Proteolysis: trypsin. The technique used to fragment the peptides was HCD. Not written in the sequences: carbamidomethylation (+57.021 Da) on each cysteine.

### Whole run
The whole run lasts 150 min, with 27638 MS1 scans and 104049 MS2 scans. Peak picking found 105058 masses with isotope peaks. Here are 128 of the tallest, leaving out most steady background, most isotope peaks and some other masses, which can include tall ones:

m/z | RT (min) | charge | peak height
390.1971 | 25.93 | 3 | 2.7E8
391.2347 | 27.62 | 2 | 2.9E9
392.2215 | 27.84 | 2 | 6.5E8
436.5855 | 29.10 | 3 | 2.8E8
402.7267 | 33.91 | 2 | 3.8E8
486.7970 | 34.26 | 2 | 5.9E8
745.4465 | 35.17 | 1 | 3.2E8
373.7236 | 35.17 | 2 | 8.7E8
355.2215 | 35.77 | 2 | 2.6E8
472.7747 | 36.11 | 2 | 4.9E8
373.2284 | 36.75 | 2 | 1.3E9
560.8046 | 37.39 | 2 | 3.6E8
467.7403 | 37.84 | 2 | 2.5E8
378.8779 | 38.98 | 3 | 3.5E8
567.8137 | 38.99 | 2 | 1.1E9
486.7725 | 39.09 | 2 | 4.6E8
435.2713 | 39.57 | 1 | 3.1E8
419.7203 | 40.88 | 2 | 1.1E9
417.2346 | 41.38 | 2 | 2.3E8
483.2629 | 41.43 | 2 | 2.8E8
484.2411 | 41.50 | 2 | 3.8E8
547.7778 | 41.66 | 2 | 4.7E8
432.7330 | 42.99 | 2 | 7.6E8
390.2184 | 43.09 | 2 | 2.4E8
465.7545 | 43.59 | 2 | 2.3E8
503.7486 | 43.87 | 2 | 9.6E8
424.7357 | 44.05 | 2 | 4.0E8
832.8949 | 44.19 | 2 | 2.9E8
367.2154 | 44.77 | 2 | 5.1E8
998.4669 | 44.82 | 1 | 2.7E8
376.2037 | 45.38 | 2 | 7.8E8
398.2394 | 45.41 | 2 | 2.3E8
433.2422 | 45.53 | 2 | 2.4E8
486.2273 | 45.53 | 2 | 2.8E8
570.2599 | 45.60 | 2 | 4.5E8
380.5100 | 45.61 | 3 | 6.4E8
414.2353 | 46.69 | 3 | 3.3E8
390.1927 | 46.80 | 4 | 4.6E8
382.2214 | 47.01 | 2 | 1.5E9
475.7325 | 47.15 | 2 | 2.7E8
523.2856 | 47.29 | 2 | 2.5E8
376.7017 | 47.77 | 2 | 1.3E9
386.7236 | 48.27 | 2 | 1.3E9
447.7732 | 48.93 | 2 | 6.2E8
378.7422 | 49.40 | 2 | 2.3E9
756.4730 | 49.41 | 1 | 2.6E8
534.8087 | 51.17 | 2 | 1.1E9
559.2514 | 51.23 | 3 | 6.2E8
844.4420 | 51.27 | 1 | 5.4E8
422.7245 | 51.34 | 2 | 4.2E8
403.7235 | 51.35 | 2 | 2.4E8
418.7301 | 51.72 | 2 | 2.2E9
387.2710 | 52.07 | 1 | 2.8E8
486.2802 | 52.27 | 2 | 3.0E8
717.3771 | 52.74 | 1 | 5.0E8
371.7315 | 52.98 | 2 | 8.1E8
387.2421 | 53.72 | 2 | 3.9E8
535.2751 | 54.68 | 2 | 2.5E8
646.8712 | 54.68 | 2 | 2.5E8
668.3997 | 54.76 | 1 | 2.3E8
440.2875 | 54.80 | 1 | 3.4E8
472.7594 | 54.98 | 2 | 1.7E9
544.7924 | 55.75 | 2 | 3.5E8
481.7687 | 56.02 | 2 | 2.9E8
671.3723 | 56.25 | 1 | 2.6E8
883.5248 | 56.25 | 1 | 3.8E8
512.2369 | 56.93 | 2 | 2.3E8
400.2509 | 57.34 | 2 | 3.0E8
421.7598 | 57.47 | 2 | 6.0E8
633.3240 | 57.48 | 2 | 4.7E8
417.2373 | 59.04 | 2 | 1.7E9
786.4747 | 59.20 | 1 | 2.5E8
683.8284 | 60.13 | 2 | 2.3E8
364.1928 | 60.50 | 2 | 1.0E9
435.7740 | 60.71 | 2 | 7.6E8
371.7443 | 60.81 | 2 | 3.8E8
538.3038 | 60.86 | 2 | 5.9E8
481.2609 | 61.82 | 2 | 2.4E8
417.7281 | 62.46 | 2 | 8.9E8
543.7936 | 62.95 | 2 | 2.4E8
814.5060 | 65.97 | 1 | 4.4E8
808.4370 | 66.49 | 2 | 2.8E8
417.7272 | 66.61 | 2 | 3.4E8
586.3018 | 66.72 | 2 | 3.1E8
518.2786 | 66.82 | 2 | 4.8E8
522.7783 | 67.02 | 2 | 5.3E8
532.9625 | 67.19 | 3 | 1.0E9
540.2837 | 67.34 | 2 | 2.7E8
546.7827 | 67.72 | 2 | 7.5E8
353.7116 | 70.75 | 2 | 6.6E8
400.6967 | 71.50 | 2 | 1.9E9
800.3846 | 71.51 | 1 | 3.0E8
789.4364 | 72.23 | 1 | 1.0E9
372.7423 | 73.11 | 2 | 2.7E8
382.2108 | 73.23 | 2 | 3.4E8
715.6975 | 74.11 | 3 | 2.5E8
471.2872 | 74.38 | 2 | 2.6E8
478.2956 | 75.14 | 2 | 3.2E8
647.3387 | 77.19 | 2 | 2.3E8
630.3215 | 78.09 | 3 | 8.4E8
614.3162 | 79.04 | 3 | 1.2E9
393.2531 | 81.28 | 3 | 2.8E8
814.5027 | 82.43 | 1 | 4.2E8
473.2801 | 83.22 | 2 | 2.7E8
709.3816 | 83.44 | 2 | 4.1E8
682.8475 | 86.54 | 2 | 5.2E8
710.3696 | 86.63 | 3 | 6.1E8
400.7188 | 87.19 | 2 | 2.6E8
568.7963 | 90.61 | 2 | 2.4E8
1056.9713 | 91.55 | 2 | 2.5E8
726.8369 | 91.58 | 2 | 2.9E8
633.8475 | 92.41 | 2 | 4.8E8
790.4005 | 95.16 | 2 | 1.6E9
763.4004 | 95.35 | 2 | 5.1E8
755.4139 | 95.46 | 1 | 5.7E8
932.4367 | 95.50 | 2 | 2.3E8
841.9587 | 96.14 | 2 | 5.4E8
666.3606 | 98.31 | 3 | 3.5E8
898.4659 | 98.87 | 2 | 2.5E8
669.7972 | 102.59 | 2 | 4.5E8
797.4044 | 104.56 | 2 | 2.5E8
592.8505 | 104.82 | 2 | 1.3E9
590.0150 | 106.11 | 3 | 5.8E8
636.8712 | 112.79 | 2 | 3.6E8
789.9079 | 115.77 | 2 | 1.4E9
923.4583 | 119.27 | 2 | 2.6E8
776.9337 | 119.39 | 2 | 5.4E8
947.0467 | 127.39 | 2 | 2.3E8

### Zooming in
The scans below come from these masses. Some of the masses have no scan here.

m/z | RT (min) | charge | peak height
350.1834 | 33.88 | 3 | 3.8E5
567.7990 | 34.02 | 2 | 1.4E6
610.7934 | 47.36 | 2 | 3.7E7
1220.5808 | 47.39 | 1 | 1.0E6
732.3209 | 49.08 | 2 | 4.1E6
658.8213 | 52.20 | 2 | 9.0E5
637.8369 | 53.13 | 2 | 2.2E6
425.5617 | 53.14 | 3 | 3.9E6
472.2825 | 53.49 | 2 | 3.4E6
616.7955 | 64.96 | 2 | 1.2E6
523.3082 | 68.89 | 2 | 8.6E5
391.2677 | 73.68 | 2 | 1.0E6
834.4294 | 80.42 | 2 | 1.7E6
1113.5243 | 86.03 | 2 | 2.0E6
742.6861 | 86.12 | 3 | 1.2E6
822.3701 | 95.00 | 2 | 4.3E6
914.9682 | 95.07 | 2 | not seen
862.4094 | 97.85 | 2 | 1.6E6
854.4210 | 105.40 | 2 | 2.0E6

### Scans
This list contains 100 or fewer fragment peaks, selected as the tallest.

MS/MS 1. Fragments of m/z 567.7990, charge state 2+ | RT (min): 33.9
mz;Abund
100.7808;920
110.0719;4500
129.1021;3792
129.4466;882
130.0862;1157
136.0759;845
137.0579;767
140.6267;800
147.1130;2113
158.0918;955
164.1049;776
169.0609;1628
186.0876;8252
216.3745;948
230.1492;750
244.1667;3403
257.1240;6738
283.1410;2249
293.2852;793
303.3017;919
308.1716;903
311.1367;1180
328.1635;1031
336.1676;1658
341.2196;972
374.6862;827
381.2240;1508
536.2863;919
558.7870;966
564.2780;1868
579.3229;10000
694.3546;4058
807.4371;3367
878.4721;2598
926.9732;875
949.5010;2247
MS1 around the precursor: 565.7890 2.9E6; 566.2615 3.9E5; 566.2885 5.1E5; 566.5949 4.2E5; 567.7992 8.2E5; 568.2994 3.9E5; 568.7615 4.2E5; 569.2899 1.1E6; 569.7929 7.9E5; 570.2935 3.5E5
Candidates, best first:
#1 ANAALDPTHPK | 0.99
Fragment matches:
  147.1130 y1
  244.1667 y2
  381.2240 y3
  579.3229 y5
  694.3546 y6
  807.4371 y7
  878.4721 y8
  949.5010 y9
  186.0876 b2
  257.1240 b3
  328.1635 b4
  129.1021 y1-H2O
  130.0862 y1-NH3
  169.0609 b2-NH3
  311.1367 b4-NH3
  158.0918 a2
  558.7870 prec-H2O++
  336.1676 int. PTH
  110.0719 imm. H

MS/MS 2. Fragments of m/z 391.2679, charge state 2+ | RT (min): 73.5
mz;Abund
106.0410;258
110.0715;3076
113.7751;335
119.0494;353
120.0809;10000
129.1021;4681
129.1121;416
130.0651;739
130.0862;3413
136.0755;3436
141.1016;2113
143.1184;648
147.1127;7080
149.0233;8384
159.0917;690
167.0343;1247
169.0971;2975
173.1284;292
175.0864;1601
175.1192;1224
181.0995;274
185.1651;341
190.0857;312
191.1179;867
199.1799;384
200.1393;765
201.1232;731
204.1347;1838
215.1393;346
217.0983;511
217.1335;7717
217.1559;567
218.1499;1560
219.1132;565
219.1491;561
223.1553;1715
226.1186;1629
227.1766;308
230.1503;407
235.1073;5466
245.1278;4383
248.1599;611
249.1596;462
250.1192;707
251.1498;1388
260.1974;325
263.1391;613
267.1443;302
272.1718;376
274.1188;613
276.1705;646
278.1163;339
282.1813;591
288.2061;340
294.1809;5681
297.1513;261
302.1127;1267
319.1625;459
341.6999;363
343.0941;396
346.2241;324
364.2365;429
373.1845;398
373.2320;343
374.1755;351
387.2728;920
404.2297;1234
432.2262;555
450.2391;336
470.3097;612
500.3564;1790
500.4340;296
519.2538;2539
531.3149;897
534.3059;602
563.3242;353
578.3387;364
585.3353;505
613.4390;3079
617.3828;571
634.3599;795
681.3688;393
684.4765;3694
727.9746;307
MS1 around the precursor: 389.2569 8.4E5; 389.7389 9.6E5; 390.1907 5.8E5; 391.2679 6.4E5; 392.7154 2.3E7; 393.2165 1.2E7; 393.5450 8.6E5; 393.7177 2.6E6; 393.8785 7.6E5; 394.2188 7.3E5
Candidates, best first:
#1 PAIIVLR | 0.85
Fragment matches:
  175.1192 y1
  288.2061 y2
  387.2728 y3
  500.3564 y4
  613.4390 y5
  684.4765 y6
  169.0971 b2
  282.1813 b3
  141.1016 a2
  129.1121 imm. R

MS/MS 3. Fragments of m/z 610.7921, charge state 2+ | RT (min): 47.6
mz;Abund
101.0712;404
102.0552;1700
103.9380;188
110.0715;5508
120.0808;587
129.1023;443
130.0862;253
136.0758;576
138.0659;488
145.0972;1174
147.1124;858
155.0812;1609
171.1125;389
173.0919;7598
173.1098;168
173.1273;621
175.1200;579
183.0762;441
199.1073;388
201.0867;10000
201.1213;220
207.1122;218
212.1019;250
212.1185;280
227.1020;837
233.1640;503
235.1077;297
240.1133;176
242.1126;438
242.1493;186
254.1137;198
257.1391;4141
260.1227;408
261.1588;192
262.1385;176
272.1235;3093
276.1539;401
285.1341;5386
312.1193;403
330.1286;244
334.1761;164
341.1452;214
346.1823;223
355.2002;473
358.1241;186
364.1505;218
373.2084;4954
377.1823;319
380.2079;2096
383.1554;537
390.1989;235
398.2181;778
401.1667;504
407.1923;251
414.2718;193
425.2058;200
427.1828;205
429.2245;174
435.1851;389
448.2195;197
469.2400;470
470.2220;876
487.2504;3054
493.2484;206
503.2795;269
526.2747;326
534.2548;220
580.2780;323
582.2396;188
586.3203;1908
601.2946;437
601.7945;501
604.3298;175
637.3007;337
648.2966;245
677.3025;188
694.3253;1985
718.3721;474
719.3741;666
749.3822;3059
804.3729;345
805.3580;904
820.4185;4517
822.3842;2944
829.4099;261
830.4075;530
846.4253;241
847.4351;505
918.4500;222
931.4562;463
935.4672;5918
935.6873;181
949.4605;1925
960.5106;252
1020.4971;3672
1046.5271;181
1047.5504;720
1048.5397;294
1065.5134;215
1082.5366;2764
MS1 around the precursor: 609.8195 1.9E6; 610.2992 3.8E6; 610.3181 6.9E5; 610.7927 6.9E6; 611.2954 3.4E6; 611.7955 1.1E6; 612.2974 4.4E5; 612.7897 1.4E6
Candidates, best first:
#1 AEAEAYVNPEK | 0.99
Fragment matches:
  147.1124 y1
  276.1539 y2
  373.2084 y3
  487.2504 y4
  586.3203 y5
  749.3822 y6
  820.4185 y7
  949.4605 y8
  1020.4971 y9
  201.0867 b2
  272.1235 b3
  401.1667 b4
  129.1023 y1-H2O
  130.0862 y1-NH3
  355.2002 y3-H2O
  469.2400 y4-H2O
  470.2220 y4-NH3
  931.4562 y8-H2O
  183.0762 b2-H2O
  254.1137 b3-H2O
  383.1554 b4-H2O
  173.0919 a2
  199.1073 int. PE-CO
  207.1122 int. AY-CO
  212.1019 int. NP
  227.1020 int. PE
  235.1077 int. AY
  312.1193 int. EAE-H2O
  330.1286 int. EAE
  334.1761 int. AYV
  341.1452 int. NPE
  364.1505 int. EAY
  377.1823 int. YVN
  435.1851 int. AEAY
  448.2195 int. AYVN
  102.0552 imm. E
  136.0758 imm. Y

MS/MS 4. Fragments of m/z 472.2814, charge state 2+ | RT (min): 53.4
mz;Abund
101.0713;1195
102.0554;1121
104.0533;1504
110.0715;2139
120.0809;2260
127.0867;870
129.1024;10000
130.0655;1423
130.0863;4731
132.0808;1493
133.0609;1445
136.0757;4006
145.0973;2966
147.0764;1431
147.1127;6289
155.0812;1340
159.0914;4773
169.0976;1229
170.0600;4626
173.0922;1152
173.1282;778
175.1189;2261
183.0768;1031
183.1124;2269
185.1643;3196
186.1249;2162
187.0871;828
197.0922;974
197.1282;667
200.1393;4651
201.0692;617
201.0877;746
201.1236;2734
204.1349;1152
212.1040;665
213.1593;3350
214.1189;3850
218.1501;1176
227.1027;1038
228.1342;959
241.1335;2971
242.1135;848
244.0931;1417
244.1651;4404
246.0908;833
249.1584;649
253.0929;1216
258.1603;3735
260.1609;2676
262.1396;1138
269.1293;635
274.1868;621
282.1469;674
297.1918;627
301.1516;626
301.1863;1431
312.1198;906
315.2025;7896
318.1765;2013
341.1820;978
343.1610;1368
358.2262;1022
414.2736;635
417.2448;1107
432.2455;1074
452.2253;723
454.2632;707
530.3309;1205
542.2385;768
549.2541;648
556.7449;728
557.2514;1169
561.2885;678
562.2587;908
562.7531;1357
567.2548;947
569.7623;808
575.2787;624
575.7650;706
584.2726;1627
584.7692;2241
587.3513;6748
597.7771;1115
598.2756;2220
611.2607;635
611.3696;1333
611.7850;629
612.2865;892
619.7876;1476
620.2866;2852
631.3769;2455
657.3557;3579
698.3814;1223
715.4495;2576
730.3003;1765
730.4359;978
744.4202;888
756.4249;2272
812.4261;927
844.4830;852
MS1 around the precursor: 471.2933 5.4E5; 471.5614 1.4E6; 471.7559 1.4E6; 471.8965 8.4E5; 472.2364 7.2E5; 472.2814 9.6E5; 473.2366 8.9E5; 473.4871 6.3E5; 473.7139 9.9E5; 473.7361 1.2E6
Candidates, best first:
#1 VNVTLVNGK | 0.99
Fragment matches:
  147.1127 y1
  204.1349 y2
  318.1765 y3
  417.2448 y4
  530.3309 y5
  631.3769 y6
  730.4359 y7
  844.4830 y8
  214.1189 b2
  129.1024 y1-H2O
  130.0863 y1-NH3
  301.1516 y3-NH3
  197.0922 b2-NH3
  186.1249 a2

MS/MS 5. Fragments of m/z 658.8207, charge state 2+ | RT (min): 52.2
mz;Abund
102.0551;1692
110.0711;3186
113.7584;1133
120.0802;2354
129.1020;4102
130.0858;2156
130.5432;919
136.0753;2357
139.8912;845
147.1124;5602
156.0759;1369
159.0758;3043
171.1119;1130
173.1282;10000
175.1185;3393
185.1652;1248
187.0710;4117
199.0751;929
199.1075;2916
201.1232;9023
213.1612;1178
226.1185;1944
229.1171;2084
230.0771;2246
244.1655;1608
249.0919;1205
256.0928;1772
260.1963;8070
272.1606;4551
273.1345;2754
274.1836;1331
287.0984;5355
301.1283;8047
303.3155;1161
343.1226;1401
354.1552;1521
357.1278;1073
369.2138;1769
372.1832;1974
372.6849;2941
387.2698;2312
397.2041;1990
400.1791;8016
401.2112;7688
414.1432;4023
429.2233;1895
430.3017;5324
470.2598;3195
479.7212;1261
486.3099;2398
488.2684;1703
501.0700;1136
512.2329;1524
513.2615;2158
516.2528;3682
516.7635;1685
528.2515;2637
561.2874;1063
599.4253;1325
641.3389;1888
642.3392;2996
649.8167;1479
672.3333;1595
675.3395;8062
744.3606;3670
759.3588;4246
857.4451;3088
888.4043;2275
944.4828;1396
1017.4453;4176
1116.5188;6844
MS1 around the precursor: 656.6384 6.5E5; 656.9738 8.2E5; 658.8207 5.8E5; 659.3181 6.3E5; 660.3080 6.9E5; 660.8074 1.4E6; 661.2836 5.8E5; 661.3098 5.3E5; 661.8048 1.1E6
Candidates, best first:
#1 TVVEESGVDPER | 0.99
Fragment matches:
  175.1185 y1
  401.2112 y3
  672.3333 y6
  759.3588 y7
  888.4043 y8
  1017.4453 y9
  1116.5188 y10
  201.1232 b2
  173.1282 a2
  649.8167 prec-H2O++
  102.0551 imm. E

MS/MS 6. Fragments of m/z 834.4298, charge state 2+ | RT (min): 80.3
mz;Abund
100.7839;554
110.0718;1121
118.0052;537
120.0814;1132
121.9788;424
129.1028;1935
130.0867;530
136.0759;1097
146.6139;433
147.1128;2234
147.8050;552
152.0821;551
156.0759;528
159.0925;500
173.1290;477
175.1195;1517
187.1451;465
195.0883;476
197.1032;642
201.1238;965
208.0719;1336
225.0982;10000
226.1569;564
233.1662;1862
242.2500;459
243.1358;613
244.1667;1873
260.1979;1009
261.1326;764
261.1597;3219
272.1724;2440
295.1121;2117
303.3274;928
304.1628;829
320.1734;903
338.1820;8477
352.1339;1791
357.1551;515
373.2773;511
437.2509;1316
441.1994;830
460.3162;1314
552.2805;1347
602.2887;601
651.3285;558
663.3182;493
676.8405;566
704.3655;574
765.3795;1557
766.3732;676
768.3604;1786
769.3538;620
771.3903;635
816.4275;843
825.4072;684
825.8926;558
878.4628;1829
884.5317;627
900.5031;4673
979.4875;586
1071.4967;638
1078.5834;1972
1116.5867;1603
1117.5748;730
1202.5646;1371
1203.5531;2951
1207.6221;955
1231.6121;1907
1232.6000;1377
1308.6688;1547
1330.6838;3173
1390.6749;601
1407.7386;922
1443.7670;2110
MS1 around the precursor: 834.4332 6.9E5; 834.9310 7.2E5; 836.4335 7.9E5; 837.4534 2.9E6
Candidates, best first:
#1 SHLVDTDPEVDSIIK | 0.99
Fragment matches:
  147.1128 y1
  260.1979 y2
  373.2773 y3
  460.3162 y4
  900.5031 y8
  1116.5867 y10
  1231.6121 y11
  1330.6838 y12
  1443.7670 y13
  225.0982 b2
  338.1820 b3
  437.2509 b4
  552.2805 b5
  768.3604 b7
  129.1028 y1-H2O
  130.0867 y1-NH3
  320.1734 b3-H2O
  1390.6749 b13-H2O
  197.1032 a2
  825.4072 prec-H2O++
  173.1290 int. SI-CO
  201.1238 int. SI
  441.1994 int. DPEV
  110.0718 imm. H

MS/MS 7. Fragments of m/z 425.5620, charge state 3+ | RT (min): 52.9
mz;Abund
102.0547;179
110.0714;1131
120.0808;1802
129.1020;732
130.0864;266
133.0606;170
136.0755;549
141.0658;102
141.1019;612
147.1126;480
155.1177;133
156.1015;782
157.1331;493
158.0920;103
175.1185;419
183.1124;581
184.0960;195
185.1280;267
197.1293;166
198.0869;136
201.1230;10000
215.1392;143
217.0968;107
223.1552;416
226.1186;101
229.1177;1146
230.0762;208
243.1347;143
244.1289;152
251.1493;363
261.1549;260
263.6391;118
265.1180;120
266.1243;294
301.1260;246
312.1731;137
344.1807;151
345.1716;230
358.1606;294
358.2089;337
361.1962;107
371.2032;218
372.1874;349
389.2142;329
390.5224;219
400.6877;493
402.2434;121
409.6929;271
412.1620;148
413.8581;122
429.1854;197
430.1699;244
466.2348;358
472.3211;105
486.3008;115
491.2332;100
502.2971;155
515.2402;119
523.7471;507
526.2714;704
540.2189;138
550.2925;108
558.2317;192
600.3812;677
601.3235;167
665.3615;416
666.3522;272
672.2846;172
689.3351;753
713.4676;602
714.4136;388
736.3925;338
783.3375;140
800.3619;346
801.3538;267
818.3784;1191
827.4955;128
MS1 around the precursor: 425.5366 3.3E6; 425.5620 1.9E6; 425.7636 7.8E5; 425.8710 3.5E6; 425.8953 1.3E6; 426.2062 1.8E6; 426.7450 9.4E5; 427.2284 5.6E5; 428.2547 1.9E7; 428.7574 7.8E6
Candidates, best first:
#1 FNDAILDKPNK | 0.90
Fragment matches:
  147.1126 y1
  261.1549 y2
  358.2089 y3
  486.3008 y4
  601.3235 y5
  714.4136 y6
  827.4955 y7
  129.1020 y1-H2O
  130.0864 y1-NH3
  244.1289 y2-NH3
  430.1699 b4-H2O
  120.0808 imm. F

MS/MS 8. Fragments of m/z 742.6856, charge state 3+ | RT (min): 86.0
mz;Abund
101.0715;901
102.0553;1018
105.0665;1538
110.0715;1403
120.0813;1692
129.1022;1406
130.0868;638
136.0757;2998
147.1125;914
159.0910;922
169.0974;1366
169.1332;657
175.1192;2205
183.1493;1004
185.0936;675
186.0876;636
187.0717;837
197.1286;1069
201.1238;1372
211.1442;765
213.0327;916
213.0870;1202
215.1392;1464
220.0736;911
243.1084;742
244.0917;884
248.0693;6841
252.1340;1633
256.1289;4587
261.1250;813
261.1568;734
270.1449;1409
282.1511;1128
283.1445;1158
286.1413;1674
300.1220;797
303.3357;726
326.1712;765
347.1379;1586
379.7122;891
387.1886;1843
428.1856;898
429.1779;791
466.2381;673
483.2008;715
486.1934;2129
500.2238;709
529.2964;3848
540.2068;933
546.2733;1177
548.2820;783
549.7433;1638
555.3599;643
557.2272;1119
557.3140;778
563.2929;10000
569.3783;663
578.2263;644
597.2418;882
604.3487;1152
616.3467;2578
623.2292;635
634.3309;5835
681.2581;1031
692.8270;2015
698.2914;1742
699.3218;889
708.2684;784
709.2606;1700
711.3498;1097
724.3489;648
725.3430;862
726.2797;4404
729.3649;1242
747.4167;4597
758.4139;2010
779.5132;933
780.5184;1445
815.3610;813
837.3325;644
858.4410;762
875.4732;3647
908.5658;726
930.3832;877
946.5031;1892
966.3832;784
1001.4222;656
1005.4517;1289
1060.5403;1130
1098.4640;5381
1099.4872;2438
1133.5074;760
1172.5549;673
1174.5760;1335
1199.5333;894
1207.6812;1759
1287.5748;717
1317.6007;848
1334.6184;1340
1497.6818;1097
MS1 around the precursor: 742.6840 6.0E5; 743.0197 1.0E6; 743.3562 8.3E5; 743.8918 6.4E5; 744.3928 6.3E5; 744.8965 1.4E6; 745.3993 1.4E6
Candidates, best first:
#1 SCVPATIYCNNAQLAPYQR | 0.99
Fragment matches:
  175.1192 y1
  466.2381 y3
  563.2929 y4
  282.1511 y4++
  634.3309 y5
  747.4167 y6
  875.4732 y7
  946.5031 y8
  1060.5403 y9
  1174.5760 y10
  1334.6184 y11
  1497.6818 y12
  248.0693 b2
  347.1379 b3
  729.3649 b7
  546.2733 y4-NH3
  858.4410 y7-NH3
  1317.6007 y11-NH3
  711.3498 b7-H2O
  220.0736 a2
  252.1340 int. PAT-H2O
  270.1449 int. PAT
  428.1856 int. NNAQ
  101.0715 imm. Q
  136.0757 imm. Y

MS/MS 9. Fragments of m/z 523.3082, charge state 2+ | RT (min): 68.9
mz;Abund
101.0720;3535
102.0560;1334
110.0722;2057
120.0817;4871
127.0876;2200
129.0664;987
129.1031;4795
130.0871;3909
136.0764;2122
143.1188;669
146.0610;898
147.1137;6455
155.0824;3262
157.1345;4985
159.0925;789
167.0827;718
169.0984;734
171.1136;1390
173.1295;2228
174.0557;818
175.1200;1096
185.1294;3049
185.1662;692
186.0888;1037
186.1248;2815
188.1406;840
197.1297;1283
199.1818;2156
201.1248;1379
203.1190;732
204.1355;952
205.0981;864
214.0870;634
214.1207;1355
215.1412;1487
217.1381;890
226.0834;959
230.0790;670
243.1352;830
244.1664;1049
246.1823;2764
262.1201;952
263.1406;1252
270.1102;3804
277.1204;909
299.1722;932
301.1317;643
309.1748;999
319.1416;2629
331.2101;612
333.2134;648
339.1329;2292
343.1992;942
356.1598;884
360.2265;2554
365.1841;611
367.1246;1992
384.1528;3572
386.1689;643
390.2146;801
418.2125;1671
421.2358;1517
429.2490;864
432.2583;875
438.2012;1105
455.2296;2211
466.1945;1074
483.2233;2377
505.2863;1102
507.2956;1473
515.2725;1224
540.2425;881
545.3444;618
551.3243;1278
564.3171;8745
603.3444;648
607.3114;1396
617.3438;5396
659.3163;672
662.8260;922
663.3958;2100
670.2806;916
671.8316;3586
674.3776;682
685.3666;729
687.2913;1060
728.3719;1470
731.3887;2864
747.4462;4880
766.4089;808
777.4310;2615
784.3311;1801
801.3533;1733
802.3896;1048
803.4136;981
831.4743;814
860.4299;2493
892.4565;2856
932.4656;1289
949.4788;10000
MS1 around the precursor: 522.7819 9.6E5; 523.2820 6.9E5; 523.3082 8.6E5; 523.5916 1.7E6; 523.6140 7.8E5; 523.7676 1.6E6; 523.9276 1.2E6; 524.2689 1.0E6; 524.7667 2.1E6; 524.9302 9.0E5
Candidates, best first:
#1 LGQPVFASVK | 0.99
Fragment matches:
  147.1137 y1
  246.1823 y2
  333.2134 y3
  551.3243 y5
  747.4462 y7
  171.1136 b2
  299.1722 b3
  129.1031 y1-H2O
  130.0871 y1-NH3
  429.2490 y8-H2O++
  143.1188 a2
  101.0720 imm. Q
  120.0817 imm. F

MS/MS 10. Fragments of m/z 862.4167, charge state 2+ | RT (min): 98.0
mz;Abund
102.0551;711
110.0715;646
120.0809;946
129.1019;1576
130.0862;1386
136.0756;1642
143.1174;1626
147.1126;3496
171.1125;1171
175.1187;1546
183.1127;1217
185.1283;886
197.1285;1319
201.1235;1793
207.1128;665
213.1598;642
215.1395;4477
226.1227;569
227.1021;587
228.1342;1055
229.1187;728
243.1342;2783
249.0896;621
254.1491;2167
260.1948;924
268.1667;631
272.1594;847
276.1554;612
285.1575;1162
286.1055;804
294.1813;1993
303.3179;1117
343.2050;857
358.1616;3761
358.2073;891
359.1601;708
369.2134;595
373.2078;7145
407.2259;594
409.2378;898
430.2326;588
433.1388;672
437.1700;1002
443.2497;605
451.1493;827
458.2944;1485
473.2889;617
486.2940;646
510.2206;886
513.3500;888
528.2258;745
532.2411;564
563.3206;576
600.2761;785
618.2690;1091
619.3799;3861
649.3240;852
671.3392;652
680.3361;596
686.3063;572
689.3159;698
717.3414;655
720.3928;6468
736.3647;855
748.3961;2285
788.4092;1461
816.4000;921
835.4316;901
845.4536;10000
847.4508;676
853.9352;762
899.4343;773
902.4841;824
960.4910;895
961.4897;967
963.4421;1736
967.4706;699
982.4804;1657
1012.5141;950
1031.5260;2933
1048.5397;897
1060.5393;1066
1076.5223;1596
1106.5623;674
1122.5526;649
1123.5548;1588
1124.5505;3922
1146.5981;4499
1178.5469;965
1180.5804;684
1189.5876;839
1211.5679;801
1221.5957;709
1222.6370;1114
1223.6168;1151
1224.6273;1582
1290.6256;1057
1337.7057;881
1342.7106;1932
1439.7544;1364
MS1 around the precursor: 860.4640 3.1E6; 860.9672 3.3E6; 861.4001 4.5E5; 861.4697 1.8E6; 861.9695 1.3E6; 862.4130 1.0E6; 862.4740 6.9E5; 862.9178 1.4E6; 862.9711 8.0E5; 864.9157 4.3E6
Candidates, best first:
#1 IEDIEGTMVSNLAGM(+15.99)K | 0.80
Fragment matches:
  147.1126 y1
  649.3240 y6
  736.3647 y7
  835.4316 y8
  1124.5505 y11
  243.1342 b2
  358.1616 b3
  600.2761 b5
  129.1019 y1-H2O
  130.0862 y1-NH3
  358.2073 y4-CH4SO
  1060.5393 y11-CH4SO
  1189.5876 y12-CH4SO
  215.1395 a2
  102.0551 imm. E

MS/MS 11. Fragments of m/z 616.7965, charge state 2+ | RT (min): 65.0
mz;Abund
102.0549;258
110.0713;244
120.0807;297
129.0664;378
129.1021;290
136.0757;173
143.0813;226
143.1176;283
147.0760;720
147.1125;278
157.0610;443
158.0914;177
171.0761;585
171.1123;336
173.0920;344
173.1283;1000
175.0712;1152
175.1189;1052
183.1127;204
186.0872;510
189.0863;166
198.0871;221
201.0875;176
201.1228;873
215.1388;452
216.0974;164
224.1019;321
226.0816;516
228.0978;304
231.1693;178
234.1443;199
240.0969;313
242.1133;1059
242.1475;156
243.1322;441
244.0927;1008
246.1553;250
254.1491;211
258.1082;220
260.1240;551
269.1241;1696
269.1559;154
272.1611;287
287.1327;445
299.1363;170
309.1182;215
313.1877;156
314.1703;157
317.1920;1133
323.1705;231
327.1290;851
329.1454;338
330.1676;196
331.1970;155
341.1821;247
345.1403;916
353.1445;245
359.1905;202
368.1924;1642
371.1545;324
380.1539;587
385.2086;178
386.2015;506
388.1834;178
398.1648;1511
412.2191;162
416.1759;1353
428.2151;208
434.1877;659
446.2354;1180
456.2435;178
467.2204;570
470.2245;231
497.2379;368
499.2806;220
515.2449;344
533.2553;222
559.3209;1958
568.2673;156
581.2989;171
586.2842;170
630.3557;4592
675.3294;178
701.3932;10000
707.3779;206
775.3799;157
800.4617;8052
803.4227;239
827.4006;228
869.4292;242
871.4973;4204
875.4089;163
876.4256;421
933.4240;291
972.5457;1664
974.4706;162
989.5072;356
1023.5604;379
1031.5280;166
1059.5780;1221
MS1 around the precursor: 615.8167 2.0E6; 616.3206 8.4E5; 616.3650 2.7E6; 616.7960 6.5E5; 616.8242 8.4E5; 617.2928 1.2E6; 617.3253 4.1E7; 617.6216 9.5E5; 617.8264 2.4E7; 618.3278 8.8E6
Candidates, best first:
#1 GGETEEAQQKR | 0.90
Fragment matches:
  175.1189 y1
  559.3209 y4
  630.3557 y5
  989.5072 y8
  244.0927 b3
  345.1403 b4
  158.0914 y1-NH3
  226.0816 b3-H2O
  327.1290 b4-H2O
  216.0974 a3
  102.0549 imm. E

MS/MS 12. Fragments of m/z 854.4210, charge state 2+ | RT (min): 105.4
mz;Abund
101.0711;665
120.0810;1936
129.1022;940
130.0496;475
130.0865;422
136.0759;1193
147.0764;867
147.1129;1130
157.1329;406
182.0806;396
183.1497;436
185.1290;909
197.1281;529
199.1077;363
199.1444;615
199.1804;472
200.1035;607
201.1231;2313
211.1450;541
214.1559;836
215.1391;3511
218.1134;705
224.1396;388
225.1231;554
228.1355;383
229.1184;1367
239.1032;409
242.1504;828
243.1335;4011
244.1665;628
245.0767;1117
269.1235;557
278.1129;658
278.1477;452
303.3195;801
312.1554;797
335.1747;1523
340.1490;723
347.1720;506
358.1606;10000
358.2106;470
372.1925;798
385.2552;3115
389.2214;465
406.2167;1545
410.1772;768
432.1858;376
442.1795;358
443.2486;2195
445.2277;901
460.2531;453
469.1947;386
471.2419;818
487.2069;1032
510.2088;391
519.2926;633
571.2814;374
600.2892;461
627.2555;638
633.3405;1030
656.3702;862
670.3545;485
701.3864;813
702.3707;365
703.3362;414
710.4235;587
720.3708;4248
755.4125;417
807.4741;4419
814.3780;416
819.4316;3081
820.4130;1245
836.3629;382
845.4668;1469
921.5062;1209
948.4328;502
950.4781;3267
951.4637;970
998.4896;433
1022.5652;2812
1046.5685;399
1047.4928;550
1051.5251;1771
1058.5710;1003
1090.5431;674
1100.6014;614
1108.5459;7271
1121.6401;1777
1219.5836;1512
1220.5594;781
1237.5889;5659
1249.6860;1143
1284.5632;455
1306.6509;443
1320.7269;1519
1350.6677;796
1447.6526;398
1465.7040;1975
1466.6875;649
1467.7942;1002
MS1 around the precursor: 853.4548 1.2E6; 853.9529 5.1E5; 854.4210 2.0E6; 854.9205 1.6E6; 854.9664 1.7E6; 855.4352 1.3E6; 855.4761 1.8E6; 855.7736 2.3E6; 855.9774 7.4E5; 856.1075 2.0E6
Candidates, best first:
#1 IEDIEGTMVSNLAGMK | 0.99
Fragment matches:
  147.1129 y1
  335.1747 y3
  406.2167 y4
  519.2926 y5
  633.3405 y6
  720.3708 y7
  819.4316 y8
  950.4781 y9
  1051.5251 y10
  1108.5459 y11
  1237.5889 y12
  1350.6677 y13
  1465.7040 y14
  243.1335 b2
  358.1606 b3
  471.2419 b4
  600.2892 b5
  129.1022 y1-H2O
  130.0865 y1-NH3
  703.3362 y7-NH3
  1090.5431 y11-H2O
  1219.5836 y12-H2O
  1220.5594 y12-NH3
  225.1231 b2-H2O
  340.1490 b3-H2O
  215.1391 a2
  443.2486 a4
  157.1329 int. LA-CO
  185.1290 int. LA
  201.1231 int. DI-CO
  228.1355 int. NL
  229.1184 int. DI
  242.1504 int. LAG
  245.0767 int. ED

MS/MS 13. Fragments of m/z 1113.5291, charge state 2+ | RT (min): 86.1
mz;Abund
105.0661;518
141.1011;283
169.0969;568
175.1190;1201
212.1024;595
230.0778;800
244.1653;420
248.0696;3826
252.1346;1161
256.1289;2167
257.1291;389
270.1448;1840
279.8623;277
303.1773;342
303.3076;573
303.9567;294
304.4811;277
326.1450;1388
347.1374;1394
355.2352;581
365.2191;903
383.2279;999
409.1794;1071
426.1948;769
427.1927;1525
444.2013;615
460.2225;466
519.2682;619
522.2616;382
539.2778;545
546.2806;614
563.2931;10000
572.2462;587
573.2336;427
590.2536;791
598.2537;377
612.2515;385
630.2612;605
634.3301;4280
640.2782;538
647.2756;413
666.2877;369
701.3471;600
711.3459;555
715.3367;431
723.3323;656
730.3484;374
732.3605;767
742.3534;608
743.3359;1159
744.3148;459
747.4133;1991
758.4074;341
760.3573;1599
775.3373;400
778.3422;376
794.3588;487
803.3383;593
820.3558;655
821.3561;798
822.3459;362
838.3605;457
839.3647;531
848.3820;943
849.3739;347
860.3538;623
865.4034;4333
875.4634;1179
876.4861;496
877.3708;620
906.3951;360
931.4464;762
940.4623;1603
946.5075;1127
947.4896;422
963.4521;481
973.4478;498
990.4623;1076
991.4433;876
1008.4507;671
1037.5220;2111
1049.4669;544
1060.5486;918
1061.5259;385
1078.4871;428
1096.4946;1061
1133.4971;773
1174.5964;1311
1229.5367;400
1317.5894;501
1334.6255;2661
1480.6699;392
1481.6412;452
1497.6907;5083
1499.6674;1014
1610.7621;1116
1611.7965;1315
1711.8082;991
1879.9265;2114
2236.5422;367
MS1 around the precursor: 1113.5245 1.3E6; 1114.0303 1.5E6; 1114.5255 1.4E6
The same neutral mass as scan 8, at another charge and at about the same time. Shared peaks include that scan's y4, y5, y6, y8, y9, y10, y11 and y12.
Candidates, best first:
#1 SCVPATIYCNNAQLAPYQR | 0.99
Fragment matches:
  175.1190 y1
  303.1773 y2
  563.2931 y4
  634.3301 y5
  747.4133 y6
  946.5075 y8
  1060.5486 y9
  1174.5964 y10
  1334.6255 y11
  1497.6907 y12
  1610.7621 y13
  1711.8082 y14
  1879.9265 y16
  940.4623 y16++
  248.0696 b2
  347.1374 b3
  522.2616 y9-NH3++
  1317.5894 y11-NH3
  1480.6699 y12-NH3
  931.4464 y16-H2O++
  711.3459 b7-H2O
  141.1011 int. PA-CO
  169.0969 int. PA
  252.1346 int. PAT-H2O
  270.1448 int. PAT
  383.2279 int. PATI

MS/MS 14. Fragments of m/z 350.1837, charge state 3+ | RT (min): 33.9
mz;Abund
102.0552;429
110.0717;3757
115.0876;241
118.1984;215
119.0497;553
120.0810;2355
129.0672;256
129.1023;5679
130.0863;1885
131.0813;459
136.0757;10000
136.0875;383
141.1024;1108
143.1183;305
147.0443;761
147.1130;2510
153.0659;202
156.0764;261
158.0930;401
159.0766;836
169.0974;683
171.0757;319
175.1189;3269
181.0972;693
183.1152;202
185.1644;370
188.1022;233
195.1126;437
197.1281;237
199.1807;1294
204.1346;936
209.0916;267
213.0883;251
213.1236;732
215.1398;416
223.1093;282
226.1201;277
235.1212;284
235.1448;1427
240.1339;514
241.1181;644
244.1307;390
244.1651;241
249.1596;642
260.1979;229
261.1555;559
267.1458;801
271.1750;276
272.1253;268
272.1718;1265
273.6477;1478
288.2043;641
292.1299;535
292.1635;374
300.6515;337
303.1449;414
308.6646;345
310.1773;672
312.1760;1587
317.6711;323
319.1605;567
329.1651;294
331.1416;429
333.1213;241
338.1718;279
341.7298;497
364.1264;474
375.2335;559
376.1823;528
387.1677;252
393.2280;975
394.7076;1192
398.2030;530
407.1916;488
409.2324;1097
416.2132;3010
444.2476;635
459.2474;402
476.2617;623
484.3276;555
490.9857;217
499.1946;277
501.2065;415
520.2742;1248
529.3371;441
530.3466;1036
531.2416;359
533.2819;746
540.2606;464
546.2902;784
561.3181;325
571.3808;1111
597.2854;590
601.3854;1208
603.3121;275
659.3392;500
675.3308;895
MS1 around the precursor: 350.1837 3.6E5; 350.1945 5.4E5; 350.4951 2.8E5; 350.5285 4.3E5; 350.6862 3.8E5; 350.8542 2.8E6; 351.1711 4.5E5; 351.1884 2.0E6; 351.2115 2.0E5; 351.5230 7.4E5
Candidates, best first:
#1 LFIGDQNNK | 0.30
Fragment matches:
  147.1130 y1
  131.0813 y2++
  188.1022 y3++
  261.1555 b2
  546.2902 b5
  129.1023 y1-H2O
  130.0863 y1-NH3
  244.1307 y2-NH3
  120.0810 imm. F

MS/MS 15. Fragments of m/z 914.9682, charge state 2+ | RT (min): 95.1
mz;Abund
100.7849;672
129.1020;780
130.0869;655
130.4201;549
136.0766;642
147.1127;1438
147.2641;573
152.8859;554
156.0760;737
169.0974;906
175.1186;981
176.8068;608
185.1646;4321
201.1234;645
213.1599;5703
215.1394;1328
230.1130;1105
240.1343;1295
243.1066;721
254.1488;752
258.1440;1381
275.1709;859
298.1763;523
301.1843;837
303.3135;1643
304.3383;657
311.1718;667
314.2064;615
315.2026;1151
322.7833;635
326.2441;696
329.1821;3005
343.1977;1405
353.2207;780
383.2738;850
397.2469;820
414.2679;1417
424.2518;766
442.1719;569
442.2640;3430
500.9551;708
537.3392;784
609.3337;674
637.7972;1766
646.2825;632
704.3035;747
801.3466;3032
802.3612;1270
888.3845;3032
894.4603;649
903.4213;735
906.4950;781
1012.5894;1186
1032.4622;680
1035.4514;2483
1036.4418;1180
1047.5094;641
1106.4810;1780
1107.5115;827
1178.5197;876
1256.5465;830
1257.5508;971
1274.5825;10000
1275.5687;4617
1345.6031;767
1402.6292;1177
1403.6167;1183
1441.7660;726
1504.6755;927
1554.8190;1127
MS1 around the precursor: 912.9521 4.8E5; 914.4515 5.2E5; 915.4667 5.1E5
Candidates, best first:
#1 VIITGAPAAFSPTCTVSH | 0.99
Fragment matches:
  156.0760 y1
  243.1066 y2
  704.3035 y6
  801.3466 y7
  888.3845 y8
  1035.4514 y9
  1106.4810 y10
  1274.5825 y12
  637.7972 y12++
  1345.6031 y13
  1402.6292 y14
  213.1599 b2
  326.2441 b3
  537.3392 b6-H2O
  185.1646 a2
  230.1130 int. TGA
  240.1343 int. APA
  311.1718 int. APAA
  343.1977 int. ITGA
  646.2825 int. PTCTVS

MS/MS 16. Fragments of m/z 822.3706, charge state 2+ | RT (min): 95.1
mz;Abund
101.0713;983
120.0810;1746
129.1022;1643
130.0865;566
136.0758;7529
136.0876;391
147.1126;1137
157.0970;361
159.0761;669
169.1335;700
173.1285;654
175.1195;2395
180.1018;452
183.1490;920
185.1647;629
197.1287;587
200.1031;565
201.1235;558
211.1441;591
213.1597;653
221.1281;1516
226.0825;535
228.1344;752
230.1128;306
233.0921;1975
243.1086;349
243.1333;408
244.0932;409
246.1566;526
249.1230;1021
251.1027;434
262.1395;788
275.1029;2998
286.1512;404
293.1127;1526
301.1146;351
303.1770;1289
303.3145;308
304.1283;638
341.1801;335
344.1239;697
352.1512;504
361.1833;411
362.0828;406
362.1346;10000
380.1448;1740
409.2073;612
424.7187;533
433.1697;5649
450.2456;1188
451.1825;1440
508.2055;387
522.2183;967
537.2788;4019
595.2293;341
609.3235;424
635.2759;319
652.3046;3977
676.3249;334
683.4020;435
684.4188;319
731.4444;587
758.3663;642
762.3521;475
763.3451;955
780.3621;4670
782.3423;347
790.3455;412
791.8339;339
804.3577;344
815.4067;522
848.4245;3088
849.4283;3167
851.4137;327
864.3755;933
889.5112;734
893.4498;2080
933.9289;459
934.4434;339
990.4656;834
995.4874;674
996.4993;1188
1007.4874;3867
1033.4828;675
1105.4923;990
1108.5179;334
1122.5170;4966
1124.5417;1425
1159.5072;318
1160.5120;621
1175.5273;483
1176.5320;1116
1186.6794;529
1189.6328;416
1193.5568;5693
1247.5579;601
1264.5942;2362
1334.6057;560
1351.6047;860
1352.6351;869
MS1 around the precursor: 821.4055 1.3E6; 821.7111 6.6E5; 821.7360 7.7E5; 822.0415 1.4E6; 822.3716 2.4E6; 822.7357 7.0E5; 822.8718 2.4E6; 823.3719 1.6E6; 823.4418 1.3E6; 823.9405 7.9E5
Candidates, best first:
#1 (+42.01)-SYSAADNLQDSFQR | 0.99
Fragment matches:
  175.1195 y1
  303.1770 y2
  450.2456 y3
  537.2788 y4
  652.3046 y5
  780.3621 y6
  893.4498 y7
  1007.4874 y8
  1122.5170 y9
  1193.5568 y10
  1264.5942 y11
  293.1127 b2
  380.1448 b3
  451.1825 b4
  522.2183 b5
  864.3755 b8
  286.1512 y2-NH3
  635.2759 y5-NH3
  762.3521 y6-H2O
  763.3451 y6-NH3
  990.4656 y8-NH3
  1105.4923 y9-NH3
  1176.5320 y10-NH3
  1247.5579 y11-NH3
  1334.6057 y12-NH3
  275.1029 b2-H2O
  362.1346 b3-H2O
  433.1697 b4-H2O
  352.1512 a3
  159.0761 int. SA
  228.1344 int. NL
  230.1128 int. SAA
  233.0921 int. YS-H2O
  244.0932 int. QD
  251.1027 int. YS
  301.1146 int. ADN
  101.0713 imm. Q
  120.0810 imm. F
  136.0758 imm. Y

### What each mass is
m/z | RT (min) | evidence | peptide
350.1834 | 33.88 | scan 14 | LFIGDQNNK (only a guess)
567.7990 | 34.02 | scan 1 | ANAALDPTHPK
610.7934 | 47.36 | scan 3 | AEAEAYVNPEK
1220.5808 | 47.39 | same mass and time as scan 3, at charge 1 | AEAEAYVNPEK
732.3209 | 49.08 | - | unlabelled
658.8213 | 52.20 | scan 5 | TVVEESGVDPER
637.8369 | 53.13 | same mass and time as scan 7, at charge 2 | FNDAILDKPNK
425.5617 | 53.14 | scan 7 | FNDAILDKPNK
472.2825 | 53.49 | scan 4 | VNVTLVNGK
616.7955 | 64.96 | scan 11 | GGETEEAQQKR
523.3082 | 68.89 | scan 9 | LGQPVFASVK
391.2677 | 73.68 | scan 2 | PAIIVLR
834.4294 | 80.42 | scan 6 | SHLVDTDPEVDSIIK
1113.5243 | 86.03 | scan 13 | SCVPATIYCNNAQLAPYQR
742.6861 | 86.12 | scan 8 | SCVPATIYCNNAQLAPYQR
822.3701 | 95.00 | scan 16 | (+42.01)-SYSAADNLQDSFQR
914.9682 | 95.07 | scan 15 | VIITGAPAAFSPTCTVSH
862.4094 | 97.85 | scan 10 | IEDIEGTMVSNLAGM(+15.99)K (uncertain)
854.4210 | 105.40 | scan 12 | IEDIEGTMVSNLAGMK